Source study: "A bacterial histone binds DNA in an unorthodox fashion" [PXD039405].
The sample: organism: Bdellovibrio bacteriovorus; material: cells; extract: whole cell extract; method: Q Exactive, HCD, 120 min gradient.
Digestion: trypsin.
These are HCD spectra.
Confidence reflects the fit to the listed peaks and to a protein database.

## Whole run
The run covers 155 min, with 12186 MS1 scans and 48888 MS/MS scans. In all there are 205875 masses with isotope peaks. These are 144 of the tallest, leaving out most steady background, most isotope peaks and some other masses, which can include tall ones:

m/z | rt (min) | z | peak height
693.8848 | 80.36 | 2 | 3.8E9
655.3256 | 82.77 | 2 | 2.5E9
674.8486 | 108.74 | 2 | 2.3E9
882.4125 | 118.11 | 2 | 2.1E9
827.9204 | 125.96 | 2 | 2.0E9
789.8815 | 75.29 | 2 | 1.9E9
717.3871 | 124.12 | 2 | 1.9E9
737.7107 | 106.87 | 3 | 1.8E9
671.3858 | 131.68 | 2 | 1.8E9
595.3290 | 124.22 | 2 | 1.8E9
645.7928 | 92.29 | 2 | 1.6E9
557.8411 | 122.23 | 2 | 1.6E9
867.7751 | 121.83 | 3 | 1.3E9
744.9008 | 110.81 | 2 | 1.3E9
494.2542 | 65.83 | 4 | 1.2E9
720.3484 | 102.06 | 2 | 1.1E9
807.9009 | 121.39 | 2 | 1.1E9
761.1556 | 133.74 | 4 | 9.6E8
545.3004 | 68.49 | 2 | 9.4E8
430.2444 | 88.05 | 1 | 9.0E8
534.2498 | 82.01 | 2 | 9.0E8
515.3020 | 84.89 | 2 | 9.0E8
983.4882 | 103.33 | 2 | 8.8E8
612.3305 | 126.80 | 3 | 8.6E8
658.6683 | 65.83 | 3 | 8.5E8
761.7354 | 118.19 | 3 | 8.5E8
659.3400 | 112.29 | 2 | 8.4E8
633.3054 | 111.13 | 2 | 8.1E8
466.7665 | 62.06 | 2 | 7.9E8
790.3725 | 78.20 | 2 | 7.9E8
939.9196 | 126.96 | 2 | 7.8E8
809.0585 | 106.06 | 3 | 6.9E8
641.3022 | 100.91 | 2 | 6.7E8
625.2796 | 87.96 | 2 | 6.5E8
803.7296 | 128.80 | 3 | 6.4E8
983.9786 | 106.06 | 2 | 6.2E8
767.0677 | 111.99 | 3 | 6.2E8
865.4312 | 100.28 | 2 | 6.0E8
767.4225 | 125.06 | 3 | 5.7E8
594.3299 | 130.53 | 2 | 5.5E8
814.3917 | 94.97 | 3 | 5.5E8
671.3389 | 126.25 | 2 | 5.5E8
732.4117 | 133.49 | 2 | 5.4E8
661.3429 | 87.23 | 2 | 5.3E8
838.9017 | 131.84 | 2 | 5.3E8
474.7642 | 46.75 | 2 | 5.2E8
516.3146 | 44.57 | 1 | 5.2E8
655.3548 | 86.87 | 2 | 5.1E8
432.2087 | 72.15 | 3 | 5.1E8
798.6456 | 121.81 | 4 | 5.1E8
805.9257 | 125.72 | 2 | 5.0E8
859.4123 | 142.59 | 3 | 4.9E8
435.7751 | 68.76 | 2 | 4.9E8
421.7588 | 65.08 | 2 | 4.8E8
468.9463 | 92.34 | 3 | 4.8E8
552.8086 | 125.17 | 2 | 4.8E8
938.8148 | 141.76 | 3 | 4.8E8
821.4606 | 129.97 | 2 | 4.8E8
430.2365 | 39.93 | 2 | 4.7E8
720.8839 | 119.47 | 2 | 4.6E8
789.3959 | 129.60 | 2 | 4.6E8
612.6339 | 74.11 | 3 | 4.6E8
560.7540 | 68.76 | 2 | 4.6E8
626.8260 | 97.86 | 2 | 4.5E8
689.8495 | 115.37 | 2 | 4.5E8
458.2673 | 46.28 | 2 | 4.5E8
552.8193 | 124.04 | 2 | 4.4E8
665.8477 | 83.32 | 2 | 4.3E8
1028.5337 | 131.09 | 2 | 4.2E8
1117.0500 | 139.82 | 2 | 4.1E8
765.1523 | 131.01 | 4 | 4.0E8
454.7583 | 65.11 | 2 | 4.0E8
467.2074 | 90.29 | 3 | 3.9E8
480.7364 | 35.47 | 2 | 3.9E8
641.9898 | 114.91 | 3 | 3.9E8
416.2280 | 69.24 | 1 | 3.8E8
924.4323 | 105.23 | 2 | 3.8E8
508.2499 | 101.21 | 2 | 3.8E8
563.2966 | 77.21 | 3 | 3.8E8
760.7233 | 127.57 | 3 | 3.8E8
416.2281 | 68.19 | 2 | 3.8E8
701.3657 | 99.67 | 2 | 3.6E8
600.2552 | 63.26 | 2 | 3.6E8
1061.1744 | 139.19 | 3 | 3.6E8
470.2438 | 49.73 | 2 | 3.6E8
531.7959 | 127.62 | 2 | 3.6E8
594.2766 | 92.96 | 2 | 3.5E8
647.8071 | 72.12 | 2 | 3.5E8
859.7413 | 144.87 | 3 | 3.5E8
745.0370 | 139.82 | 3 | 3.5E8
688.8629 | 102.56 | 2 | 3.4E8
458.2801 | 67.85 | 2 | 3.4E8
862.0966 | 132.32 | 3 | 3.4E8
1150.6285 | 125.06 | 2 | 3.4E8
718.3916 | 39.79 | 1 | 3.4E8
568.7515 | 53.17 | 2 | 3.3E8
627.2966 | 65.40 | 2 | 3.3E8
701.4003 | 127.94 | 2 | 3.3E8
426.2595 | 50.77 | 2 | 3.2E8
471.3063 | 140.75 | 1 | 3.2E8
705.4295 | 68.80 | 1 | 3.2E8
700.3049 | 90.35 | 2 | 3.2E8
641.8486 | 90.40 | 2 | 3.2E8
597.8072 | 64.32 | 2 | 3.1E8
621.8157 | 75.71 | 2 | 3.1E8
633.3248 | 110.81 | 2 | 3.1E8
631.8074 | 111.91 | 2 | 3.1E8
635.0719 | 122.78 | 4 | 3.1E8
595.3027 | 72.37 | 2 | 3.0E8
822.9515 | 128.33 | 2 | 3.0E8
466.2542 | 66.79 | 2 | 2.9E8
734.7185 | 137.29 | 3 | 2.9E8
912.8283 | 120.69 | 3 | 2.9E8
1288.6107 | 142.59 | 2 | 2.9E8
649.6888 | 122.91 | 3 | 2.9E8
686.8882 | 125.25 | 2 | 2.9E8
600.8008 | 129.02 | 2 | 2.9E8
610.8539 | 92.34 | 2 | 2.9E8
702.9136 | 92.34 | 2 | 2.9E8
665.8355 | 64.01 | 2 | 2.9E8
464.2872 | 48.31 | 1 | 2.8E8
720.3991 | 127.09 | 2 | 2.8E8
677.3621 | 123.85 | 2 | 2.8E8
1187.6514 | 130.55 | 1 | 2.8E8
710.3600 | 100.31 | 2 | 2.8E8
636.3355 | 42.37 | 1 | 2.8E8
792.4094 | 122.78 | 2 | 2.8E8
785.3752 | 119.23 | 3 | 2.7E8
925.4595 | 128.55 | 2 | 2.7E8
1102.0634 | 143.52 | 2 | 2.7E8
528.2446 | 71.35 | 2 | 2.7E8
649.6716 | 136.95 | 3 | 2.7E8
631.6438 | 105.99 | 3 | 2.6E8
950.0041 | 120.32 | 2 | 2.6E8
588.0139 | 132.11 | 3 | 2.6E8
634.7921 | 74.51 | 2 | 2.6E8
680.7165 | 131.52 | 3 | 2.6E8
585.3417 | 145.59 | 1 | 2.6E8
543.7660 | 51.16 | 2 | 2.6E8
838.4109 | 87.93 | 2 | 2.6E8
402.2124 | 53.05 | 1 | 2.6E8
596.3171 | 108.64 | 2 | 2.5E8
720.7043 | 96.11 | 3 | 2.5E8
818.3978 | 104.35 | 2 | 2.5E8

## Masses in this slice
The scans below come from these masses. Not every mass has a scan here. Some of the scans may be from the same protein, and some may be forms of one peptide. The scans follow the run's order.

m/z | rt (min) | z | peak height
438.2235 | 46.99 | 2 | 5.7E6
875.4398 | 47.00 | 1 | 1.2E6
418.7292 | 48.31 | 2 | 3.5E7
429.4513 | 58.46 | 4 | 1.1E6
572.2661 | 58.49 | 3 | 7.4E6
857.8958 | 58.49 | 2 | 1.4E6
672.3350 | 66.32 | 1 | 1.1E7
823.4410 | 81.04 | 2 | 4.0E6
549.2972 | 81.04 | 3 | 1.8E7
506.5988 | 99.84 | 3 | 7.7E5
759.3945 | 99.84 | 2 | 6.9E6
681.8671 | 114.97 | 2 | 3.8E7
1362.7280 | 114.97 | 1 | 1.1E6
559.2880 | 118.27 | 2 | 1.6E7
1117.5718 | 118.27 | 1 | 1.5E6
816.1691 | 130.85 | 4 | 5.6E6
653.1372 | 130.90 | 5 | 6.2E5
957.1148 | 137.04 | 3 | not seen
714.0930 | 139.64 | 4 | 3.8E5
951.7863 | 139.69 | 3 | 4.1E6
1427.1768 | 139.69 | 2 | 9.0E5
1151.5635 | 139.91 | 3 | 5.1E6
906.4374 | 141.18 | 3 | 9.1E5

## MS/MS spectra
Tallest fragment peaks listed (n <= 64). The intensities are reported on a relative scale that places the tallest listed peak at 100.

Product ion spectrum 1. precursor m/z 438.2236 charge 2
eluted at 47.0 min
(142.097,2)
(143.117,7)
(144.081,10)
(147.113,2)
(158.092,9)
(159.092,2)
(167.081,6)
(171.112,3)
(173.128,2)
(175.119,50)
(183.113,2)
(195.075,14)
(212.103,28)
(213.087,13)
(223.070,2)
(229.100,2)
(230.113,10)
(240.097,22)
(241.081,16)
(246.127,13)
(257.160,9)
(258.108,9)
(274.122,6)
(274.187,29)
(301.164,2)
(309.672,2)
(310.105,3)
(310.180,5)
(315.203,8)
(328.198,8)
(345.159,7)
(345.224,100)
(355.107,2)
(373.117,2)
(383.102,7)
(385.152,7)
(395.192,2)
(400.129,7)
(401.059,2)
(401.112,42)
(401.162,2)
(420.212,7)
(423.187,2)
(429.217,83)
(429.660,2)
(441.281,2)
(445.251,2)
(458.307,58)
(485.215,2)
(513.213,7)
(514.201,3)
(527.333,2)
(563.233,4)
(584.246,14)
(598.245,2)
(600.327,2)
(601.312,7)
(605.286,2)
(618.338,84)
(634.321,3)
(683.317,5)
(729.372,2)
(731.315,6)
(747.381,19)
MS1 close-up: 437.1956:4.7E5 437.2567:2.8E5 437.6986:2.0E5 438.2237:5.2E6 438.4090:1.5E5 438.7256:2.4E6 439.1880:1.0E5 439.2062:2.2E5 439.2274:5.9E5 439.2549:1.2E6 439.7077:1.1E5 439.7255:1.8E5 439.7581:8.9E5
What each peak is: int AV-CO (143.117) | y1-NH3 (158.092) | int AV (171.112) | y1 (175.119) | a2 (230.113) | b2-H2O (240.097) | b2-NH3 (241.081) | int C[+57.0215]L-CO (246.127) | y2-NH3 (257.160) | b2 (258.108) | int C[+57.0215]L (274.122) | y2 (274.187) | y5 2+ (309.672) | y3-NH3 (328.198) | int C[+57.0215]LA (345.159) | y3 (345.224) | b3-H2O (400.129) | b3-NH3 (401.112) | precursor-H2O 2+ (429.217) | y4-NH3 (441.281) | y4 (458.307) | b4-H2O (513.213) | b4-NH3 (514.201) | b5-H2O (584.246) | y5-NH3 (601.312) | y5 (618.338) | b6-H2O (683.317) | y6-H2O (729.372) | y6 (747.381)
Best hit: QEC[+57.0215]LAVR (99%)

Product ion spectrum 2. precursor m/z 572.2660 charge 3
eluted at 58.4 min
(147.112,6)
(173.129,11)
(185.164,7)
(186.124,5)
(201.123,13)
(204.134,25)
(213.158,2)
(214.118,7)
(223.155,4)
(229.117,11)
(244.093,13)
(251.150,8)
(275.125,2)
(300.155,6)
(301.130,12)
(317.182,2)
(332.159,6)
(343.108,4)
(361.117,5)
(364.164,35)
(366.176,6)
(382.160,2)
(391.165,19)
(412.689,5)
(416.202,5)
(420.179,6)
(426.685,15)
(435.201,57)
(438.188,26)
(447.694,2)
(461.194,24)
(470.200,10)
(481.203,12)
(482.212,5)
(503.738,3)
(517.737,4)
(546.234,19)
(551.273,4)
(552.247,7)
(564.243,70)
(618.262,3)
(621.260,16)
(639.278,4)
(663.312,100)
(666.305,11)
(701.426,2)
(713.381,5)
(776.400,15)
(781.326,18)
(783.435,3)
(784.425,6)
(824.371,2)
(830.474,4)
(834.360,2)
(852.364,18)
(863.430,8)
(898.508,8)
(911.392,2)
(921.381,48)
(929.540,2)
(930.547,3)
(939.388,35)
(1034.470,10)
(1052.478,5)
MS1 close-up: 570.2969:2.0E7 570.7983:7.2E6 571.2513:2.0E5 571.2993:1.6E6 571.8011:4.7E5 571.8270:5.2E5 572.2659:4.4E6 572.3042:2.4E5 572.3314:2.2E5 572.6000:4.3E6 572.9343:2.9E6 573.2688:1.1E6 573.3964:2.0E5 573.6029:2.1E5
What each peak is: y1 (147.112) | int SI-CO (173.129) | int IV-CO (185.164) | y2-H2O (186.124) | int SI (201.123) | y2 (204.134) | int IV (213.158) | int HL-CO (223.155) | int LD (229.117) | int HL (251.150) | int HH (275.125) | int VEA (300.155) | b2 (301.130) | y6 2+ (332.159) | int EAC[+57.0215]-H2O (343.108) | int EAC[+57.0215] (361.117) | y3 (364.164) | int HLD (366.176) | b6-H2O 2+ (382.160) | b6 2+ (391.165) | b3-H2O (420.179) | b7 2+ (426.685) | y4 (435.201) | b3 (438.188) | b8-H2O 2+ (461.194) | b8 2+ (470.200) | int HLDD (481.203) | b9-H2O 2+ (517.737) | y5-H2O (546.234) | b4 (551.273) | y5 (564.243) | y6 (663.312) | b5 (666.305) | y7 (776.400) | b6 (781.326) | a7 (824.371) | b7 (852.364) | y8 (863.430) | b8-H2O (921.381) | b8 (939.388) | b9-H2O (1034.470) | b9 (1052.478)
Best hit: YHHLDDASIVEAC[+57.0215]GK (99%)

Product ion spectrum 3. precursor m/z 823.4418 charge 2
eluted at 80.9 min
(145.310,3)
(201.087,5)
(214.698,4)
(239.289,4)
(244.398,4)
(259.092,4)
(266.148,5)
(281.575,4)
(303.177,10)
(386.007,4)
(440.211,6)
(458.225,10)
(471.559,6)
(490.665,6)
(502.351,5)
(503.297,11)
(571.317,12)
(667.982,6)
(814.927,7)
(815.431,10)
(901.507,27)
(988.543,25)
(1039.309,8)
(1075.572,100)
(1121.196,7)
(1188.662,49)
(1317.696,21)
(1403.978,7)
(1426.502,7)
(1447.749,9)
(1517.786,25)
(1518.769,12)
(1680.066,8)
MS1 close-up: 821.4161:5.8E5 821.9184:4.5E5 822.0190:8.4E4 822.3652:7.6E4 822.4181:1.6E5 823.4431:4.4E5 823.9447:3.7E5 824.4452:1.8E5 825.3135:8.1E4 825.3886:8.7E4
What each peak is: int AE (201.087) | int EE (259.092) | y3 (303.177) | b4-H2O (440.211) | b4 (458.225) | y5 (503.297) | b5 (571.317) | precursor-NH3 2+ (814.927) | precursor-NH3 2+ M+1 (815.431) | y9 (901.507) | y10 (988.543) | y11 (1075.572) | y12 (1188.662) | y13 (1317.696) | y15 (1517.786)
Best hit: KAEEISSGDLITVAGR (99%)

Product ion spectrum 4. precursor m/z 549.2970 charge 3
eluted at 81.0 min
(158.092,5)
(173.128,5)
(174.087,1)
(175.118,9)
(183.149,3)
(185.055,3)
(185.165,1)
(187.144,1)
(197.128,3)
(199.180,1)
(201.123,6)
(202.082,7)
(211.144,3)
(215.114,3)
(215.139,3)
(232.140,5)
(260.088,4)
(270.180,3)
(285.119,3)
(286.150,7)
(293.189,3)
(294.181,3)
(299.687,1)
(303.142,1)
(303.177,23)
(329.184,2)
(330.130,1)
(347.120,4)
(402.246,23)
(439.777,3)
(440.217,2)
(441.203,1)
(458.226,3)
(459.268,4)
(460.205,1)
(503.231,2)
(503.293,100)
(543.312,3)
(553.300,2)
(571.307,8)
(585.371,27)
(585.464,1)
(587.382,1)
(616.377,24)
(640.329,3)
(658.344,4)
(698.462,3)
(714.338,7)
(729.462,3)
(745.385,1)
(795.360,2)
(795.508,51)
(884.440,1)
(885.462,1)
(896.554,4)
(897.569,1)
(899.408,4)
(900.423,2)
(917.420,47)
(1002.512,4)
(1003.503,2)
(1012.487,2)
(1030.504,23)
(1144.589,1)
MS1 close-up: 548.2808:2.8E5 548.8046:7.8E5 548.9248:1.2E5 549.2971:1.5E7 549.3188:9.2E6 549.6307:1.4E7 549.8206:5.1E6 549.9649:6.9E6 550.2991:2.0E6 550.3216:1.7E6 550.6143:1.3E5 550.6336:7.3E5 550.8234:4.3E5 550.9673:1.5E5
Same neutral mass as scan 3, at another charge and at about the same time. Recurring here: that scan's b4, b5, y3 and y5.
What each peak is: y1-NH3 (158.092) | int IS-CO (173.128) | y1 (175.118) | int IT-CO (187.144) | int IT-H2O (197.128) | int IS (201.123) | y2-NH3 (215.114) | int IT (215.139) | y2 (232.140) | int SGD (260.088) | y3-NH3 (286.150) | y6-H2O 2+ (299.687) | y3 (303.177) | b3 (329.184) | int AEE (330.130) | int SSGD (347.120) | y4 (402.246) | b4-H2O (440.217) | b4-NH3 (441.203) | b4 (458.226) | y5 (503.293) | a5 (543.312) | b5-H2O (553.300) | b5 (571.307) | y6 (616.377) | b6-H2O (640.329) | b6 (658.344) | y7 (729.462) | b9-H2O (899.408) | b9 (917.420) | a10 (1002.512) | b10-H2O (1012.487) | b10 (1030.504)
Best hit: KAEEISSGDLITVAGR (99%)

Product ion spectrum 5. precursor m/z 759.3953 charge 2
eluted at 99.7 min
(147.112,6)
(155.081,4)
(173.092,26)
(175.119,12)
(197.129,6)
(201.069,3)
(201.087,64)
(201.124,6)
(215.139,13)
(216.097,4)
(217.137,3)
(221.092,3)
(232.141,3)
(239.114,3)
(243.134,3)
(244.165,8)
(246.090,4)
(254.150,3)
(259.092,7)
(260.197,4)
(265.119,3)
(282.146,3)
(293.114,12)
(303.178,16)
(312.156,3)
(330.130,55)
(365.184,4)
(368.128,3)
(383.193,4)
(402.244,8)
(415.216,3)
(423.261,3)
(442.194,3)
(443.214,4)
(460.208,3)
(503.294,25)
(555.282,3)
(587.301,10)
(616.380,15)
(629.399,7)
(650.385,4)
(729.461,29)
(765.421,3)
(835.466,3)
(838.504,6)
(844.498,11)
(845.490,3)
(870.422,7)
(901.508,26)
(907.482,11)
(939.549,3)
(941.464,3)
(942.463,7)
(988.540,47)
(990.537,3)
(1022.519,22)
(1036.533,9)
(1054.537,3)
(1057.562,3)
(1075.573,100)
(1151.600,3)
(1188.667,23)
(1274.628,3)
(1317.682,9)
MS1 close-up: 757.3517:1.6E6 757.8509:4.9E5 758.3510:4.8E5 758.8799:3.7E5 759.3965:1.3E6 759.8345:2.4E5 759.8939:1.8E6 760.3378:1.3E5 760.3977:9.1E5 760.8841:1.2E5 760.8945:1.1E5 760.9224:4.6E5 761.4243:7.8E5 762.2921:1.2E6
Relative to scan 3, the neutral mass is about 128.09 Da lighter. The peaks in common include that scan's y3, y5, y9, y10, y11 and y12. Shifted by that mass: scan 3's b4 to 330.130 (b3 here), b5 to 443.214 (b4 here).
What each peak is: a2 (173.092) | y1 (175.119) | int IT-H2O (197.129) | b2 (201.087) | int IS (201.124) | int IT (215.139) | y2 (232.141) | int EI (243.134) | int EE (259.092) | y3 (303.178) | b3 (330.130) | y4 (402.244) | a4 (415.216) | b4 (443.214) | y5 (503.294) | y6 (616.380) | y7 (729.461) | y8 (844.498) | y9 (901.508) | y10 (988.540) | y11-H2O (1057.562) | y11 (1075.573) | y12 (1188.667)
Best hit: AEEISSGDLITVAGR (99%)

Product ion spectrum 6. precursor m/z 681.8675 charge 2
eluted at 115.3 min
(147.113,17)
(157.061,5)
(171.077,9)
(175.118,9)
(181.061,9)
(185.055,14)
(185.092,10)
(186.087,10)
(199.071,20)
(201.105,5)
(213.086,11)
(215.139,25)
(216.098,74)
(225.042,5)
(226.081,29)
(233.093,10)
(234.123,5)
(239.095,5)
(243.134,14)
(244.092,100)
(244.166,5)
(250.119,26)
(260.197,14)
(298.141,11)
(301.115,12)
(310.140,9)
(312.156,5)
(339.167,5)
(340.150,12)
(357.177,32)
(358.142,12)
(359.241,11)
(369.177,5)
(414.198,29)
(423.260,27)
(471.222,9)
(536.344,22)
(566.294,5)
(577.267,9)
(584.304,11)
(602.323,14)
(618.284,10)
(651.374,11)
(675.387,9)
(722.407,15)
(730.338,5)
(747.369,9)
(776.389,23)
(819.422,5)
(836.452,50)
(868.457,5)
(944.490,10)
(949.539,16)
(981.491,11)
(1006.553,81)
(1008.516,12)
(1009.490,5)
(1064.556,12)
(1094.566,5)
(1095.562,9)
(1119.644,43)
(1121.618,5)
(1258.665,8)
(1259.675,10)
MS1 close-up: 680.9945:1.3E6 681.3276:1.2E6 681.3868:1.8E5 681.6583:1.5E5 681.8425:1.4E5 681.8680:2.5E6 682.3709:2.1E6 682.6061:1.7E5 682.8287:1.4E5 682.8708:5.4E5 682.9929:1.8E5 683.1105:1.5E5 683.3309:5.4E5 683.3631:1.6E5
What each peak is: y1 (147.113) | int NA (186.087) | int EL-CO (215.139) | a2 (216.098) | b2-H2O (226.081) | int EL (243.134) | b2 (244.092) | y2 (260.197) | int NAD (301.115) | b3-H2O (339.167) | b3-NH3 (340.150) | b3 (357.177) | b4 (414.198) | y3 (423.260) | y4 (536.344) | y5 (651.374) | y6 (722.407) | y7-NH3 (819.422) | y7 (836.452) | y8 (949.539) | y9 (1006.553) | y10 (1119.644)
Best hit: NELGINADLYLK (99%)
Probable co-eluting peptide: NYPDPMEVLNQHGADALR [z=3] - y1 (175.118) | y3 (359.241) | y6 (602.323) | y9 (981.491) | y10 (1094.566)

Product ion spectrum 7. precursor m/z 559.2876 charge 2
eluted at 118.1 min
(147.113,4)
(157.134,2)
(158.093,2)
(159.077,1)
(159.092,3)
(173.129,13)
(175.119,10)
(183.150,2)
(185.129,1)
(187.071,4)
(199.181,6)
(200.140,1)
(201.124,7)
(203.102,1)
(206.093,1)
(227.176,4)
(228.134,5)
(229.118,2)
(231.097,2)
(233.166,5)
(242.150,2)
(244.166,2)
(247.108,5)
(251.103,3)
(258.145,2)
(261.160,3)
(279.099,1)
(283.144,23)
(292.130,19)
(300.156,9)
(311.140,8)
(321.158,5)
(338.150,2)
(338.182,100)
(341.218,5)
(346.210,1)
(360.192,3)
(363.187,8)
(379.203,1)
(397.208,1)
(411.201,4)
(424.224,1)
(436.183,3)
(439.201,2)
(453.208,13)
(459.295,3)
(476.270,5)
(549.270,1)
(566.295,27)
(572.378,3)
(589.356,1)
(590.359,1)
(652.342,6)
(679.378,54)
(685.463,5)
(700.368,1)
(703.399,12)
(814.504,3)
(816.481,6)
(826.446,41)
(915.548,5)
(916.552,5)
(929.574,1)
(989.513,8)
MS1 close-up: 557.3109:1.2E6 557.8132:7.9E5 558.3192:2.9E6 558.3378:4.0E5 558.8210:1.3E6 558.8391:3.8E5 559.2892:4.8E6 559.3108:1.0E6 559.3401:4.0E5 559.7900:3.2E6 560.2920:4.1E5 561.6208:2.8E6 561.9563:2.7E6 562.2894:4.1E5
What each peak is: y1-NH3 (158.093) | y1 (175.119) | int LI-CO (199.181) | int ID-CO (201.124) | int LI (227.176) | int ID (229.118) | int FL-CO (233.166) | int DY-CO (251.103) | int FL (261.160) | int DY (279.099) | int YF-CO (283.144) | b3 (292.130) | int YF (311.140) | y2-NH3 (321.158) | y2 (338.182) | a4 (411.201) | int YFL (424.224) | y3-NH3 (436.183) | b4 (439.201) | y3 (453.208) | y4-NH3 (549.270) | y4 (566.295) | y5 (679.378) | y6 (826.446) | y7 (989.513)
Best hit: GAYFLIDYR (99%)
Probable co-eluting peptide: ADLINLISEK [z=2] - y1 (147.113) | b2 (187.071) | b3 (300.156) | y3 (363.187) | y4 (476.270) | y5 (589.356) | y6 (703.399) | y7 (816.481) | y8 (929.574)

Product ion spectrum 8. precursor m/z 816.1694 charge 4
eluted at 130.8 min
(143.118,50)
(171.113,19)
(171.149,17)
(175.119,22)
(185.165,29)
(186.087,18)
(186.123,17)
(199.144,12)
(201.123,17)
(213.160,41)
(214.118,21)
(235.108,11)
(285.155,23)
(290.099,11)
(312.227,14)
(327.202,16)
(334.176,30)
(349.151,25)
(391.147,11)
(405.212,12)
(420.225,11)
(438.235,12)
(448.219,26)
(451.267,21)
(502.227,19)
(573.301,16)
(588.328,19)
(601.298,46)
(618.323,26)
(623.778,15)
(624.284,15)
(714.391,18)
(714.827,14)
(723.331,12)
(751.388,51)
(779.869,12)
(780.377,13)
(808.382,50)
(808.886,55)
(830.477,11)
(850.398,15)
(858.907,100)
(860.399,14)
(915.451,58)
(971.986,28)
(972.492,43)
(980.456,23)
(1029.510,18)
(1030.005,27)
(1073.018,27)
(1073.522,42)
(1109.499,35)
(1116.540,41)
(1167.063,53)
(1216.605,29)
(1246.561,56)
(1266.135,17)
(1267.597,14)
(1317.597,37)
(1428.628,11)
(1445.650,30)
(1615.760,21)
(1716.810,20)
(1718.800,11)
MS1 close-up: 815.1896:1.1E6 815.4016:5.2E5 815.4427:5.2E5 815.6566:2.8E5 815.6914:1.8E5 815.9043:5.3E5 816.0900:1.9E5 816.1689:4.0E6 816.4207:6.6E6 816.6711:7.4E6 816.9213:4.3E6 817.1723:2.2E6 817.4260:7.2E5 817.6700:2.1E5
What each peak is: a2 (143.118) | b2 (171.113) | int VV-CO (171.149) | y1 (175.119) | int VI-CO (185.165) | int AN (186.087) | int NV-CO (186.123) | int VV (199.144) | int VT (201.123) | int VI (213.160) | int NV (214.118) | int YA (235.108) | int ANV (285.155) | int SSD (290.099) | int VIV (312.227) | int NVI (327.202) | b3 (334.176) | int YAN (349.151) | int TSSD (391.147) | b4 (405.212) | int YANV (448.219) | y3 (451.267) | b5-NH3 (502.227) | y4 (588.328) | b6-NH3 (601.298) | b6 (618.323) | y9 2+ (623.778) | y9 2+ M+1 (624.284) | y11 2+ (723.331) | y5 (751.388) | y12 2+ (779.869) | y12 2+ M+1 (780.377) | y13 2+ (808.382) | y13 2+ M+1 (808.886) | b8 (830.477) | y14-NH3 2+ (850.398) | y14 2+ (858.907) | y15 2+ (915.451) | y16 2+ (971.986) | y16 2+ M+1 (972.492) | y7 (980.456) | y17 2+ (1029.510) | y17 2+ M+1 (1030.005) | y18 2+ (1073.018) | y18 2+ M+1 (1073.522) | y8 (1109.499) | y19 2+ (1116.540) | y20 2+ (1167.063) | y21 2+ (1216.605) | y9 (1246.561) | y22 2+ (1266.135) | y10 (1317.597) | y11-NH3 (1428.628) | y11 (1445.650) | y13 (1615.760) | y14 (1716.810)
Best hit: GIYANVIVVTSSDLLTGIQAHENDYHYLR (99%)

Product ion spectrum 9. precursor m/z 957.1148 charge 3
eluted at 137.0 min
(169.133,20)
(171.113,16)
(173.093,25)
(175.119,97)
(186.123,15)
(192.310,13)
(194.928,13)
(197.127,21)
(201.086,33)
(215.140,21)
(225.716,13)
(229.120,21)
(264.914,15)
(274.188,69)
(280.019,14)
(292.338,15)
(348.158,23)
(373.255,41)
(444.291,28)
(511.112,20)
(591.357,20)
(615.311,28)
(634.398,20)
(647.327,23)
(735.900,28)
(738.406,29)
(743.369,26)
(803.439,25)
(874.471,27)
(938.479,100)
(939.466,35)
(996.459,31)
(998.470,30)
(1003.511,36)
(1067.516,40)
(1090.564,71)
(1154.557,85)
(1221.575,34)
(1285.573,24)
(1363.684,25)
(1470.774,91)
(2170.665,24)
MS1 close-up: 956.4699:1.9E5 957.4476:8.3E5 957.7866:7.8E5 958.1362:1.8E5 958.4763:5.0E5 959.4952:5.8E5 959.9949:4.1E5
What each peak is: int PV-CO (169.133) | int VA (171.113) | a2 (173.093) | y1 (175.119) | int PV (197.127) | b2 (201.086) | int EV (229.120) | y2 (274.188) | b3 (348.158) | y3 (373.255) | y4 (444.291) | y5 (591.357) | b6 (615.311) | y6 (738.406) | b8 (743.369) | y7-CH4SO (803.439) | y8-CH4SO (874.471) | y8 (938.479) | b10-NH3 (939.466) | y9 (1067.516) | y10 (1154.557) | y11 (1285.573)
Best hit: AEFPVAGAVNEEEVAAMSEAEM[+15.9949]FAVVR (99%)

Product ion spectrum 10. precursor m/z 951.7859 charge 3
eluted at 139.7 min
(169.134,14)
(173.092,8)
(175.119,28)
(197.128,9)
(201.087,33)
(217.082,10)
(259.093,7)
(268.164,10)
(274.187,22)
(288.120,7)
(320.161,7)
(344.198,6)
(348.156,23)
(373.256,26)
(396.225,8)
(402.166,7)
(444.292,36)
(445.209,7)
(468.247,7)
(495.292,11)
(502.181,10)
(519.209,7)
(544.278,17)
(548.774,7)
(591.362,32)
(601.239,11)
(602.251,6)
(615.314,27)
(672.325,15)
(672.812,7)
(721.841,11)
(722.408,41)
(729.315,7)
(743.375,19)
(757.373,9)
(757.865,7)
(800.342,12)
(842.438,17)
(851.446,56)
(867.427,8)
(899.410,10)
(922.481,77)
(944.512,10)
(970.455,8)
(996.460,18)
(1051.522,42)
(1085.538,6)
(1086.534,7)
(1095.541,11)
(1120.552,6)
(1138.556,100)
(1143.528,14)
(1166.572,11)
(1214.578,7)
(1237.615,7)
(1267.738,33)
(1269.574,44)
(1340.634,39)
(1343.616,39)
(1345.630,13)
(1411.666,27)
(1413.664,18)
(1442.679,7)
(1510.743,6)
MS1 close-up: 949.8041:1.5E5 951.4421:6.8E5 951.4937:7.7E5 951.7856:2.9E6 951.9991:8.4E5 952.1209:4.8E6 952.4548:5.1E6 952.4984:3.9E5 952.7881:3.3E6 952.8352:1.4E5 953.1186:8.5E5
Against scan 9, this peptide measures about 15.99 Da lighter. The peaks in common include scan 9's b3, b6, b8, y1, y2, y3, y4 and y5. Moved by the same mass: scan 9's y6 to 722.408, y8 to 922.481, y9 to 1051.522, y10 to 1138.556.
What each peak is: int PV-CO (169.134) | a2 (173.092) | y1 (175.119) | int PV (197.128) | b2 (201.087) | int SE (217.082) | int EE (259.093) | int PVA (268.164) | y2 (274.187) | int SEA (288.120) | a3 (320.161) | int FPV (344.198) | b3 (348.156) | y3 (373.256) | int PVAGA (396.225) | y4 (444.292) | b4 (445.209) | int PVAGAV (495.292) | int NEEE (502.181) | b5 (544.278) | y5 (591.362) | b6 (615.314) | y6 (722.408) | b8 (743.375) | b9 (842.438) | y7 (851.446) | y8 (922.481) | y9 (1051.522) | b11 (1085.538) | b11 M+1 (1086.534) | y10-H2O (1120.552) | y10 (1138.556) | b12 (1214.578) | y12 (1340.634) | b13 (1343.616) | y13 (1411.666) | b14 (1442.679) | y14 (1510.743)
Best hit: AEFPVAGAVNEEEVAAMSEAEMFAVVR (99%)

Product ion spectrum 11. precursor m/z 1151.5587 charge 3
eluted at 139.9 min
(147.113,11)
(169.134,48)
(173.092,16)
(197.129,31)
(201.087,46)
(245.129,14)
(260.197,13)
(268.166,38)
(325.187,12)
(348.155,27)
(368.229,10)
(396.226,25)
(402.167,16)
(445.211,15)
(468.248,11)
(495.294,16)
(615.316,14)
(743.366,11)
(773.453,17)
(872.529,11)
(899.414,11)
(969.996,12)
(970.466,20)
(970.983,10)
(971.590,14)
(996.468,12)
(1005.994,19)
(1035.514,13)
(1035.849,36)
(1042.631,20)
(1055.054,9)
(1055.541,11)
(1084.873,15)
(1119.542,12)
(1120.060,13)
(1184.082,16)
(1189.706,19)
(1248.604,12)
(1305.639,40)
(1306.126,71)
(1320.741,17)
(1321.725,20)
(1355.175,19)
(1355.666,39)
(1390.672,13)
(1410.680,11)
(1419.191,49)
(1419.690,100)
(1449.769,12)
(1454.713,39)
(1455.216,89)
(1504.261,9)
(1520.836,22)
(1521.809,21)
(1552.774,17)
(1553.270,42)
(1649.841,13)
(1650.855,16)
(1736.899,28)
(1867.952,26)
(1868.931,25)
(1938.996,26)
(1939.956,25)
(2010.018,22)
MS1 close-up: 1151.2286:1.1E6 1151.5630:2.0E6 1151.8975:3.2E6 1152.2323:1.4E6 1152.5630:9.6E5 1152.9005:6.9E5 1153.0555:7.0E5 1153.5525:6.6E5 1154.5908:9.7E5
Relative to scan 10, this peptide measures about 599.32 Da heavier. Recurring here: scan 10's b2, b3, b4, b6 and b8.
What each peak is: y1 (147.113) | int PV-CO (169.134) | a2 (173.092) | int PV (197.129) | b2 (201.087) | int FP (245.129) | y2 (260.197) | int PVA (268.166) | int PVAG (325.187) | b3 (348.155) | int PVAGA (396.226) | b4 (445.211) | int PVAGAV (495.294) | b6 (615.316) | b8 (743.366) | y6 (773.453) | y7 (872.529) | y17 2+ (969.996) | y8 (971.590) | y29 3+ (1035.849) | y9 (1042.631) | y19 2+ (1055.054) | y30 3+ (1084.873) | y20 2+ (1119.542) | y21 2+ (1184.082) | y10 (1189.706) | y22 2+ (1248.604) | y23 2+ (1306.126) | y11 (1320.741) | y24 2+ (1355.666) | y26-H2O 2+ (1410.680) | y26 2+ (1419.690) | y12 (1449.769) | y27 2+ (1455.216) | y13 (1520.836) | y29 2+ (1553.270) | y14 (1649.841) | y14 M+1 (1650.855) | y15 (1736.899) | y16 (1867.952) | y17 (1938.996) | y18 (2010.018)
Best hit: AEFPVAGAVN[+0.9840]EEEVAAMSEAEMFAVVREEVLK (85%); or AEFPVAGAVNEEEVAAMSEAEMFAVVREEVLK with an M+1 precursor (10%)
Deamidation and a 13C precursor both add about 1 Da.

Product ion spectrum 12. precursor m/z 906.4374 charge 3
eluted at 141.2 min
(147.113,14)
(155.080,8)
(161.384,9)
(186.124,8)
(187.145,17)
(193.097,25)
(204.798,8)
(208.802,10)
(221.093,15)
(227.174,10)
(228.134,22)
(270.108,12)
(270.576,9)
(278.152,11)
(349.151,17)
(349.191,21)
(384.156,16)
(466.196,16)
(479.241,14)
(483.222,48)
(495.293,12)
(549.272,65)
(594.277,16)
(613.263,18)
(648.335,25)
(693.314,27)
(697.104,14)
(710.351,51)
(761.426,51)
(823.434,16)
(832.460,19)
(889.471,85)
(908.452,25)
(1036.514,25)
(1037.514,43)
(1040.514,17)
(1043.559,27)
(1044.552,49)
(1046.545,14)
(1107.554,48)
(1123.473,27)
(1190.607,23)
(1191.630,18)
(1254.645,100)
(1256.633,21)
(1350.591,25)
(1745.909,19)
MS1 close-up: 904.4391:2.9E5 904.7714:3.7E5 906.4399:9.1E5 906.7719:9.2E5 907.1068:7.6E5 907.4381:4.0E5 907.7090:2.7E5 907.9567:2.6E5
What each peak is: y1 (147.113) | int PG (155.080) | a2 (193.097) | b2 (221.093) | int IN (228.134) | int PGD (270.108) | y2 (278.152) | b4 (349.151) | y3 (349.191) | int PGDNV (483.222) | y5 (549.272) | y6 (648.335) | y7 (761.426) | y8 (832.460) | y9 (889.471) | y10 (1036.514) | y11-CH4SO (1043.559) | y11 (1107.554) | b11 (1123.473) | y12 (1254.645) | b13 (1350.591)
Best hit: GYAGYEPGDNVINIFAM[+15.9949]GALVAEAMK (99%)

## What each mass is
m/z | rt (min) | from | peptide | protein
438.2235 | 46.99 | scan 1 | QEC[+57.0215]LAVR | ace
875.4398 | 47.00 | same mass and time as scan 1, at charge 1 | QEC[+57.0215]LAVR | ace
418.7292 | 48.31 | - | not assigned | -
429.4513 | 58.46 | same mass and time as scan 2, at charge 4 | YHHLDDASIVEAC[+57.0215]GK | ace
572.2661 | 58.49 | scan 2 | YHHLDDASIVEAC[+57.0215]GK | ace
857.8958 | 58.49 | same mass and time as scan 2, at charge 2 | YHHLDDASIVEAC[+57.0215]GK | ace
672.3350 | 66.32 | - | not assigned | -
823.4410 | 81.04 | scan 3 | KAEEISSGDLITVAGR | ace
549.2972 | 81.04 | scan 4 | KAEEISSGDLITVAGR | ace
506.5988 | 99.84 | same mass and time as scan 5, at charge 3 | AEEISSGDLITVAGR | ace
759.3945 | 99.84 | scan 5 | AEEISSGDLITVAGR | ace
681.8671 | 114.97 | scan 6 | NELGINADLYLK | ace
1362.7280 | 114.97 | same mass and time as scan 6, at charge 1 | NELGINADLYLK | ace
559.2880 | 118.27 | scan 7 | GAYFLIDYR | ace
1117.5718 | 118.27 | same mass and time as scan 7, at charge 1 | GAYFLIDYR | ace
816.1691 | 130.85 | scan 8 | GIYANVIVVTSSDLLTGIQAHENDYHYLR | ace
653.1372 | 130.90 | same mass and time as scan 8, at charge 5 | GIYANVIVVTSSDLLTGIQAHENDYHYLR | ace
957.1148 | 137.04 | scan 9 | AEFPVAGAVNEEEVAAMSEAEM[+15.9949]FAVVR | ace
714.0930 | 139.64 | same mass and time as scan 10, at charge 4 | AEFPVAGAVNEEEVAAMSEAEMFAVVR | ace
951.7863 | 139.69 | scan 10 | AEFPVAGAVNEEEVAAMSEAEMFAVVR | ace
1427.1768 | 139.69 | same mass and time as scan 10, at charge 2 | AEFPVAGAVNEEEVAAMSEAEMFAVVR | ace
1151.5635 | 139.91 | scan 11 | AEFPVAGAVN[+0.9840]EEEVAAMSEAEMFAVVREEVLK | ace
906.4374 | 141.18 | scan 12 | GYAGYEPGDNVINIFAM[+15.9949]GALVAEAMK | ace

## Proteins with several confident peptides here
- Scans 1, 2, 3, 4, 5, 6, 7, 8, 9, 10, 11 and 12: 10 peptides of Pyruvate dehydrogenase E1 component (ace, Q6MQR6). These scans cover residues 704-770, 779-835, 861-867 and 881-895 of its 938 residues.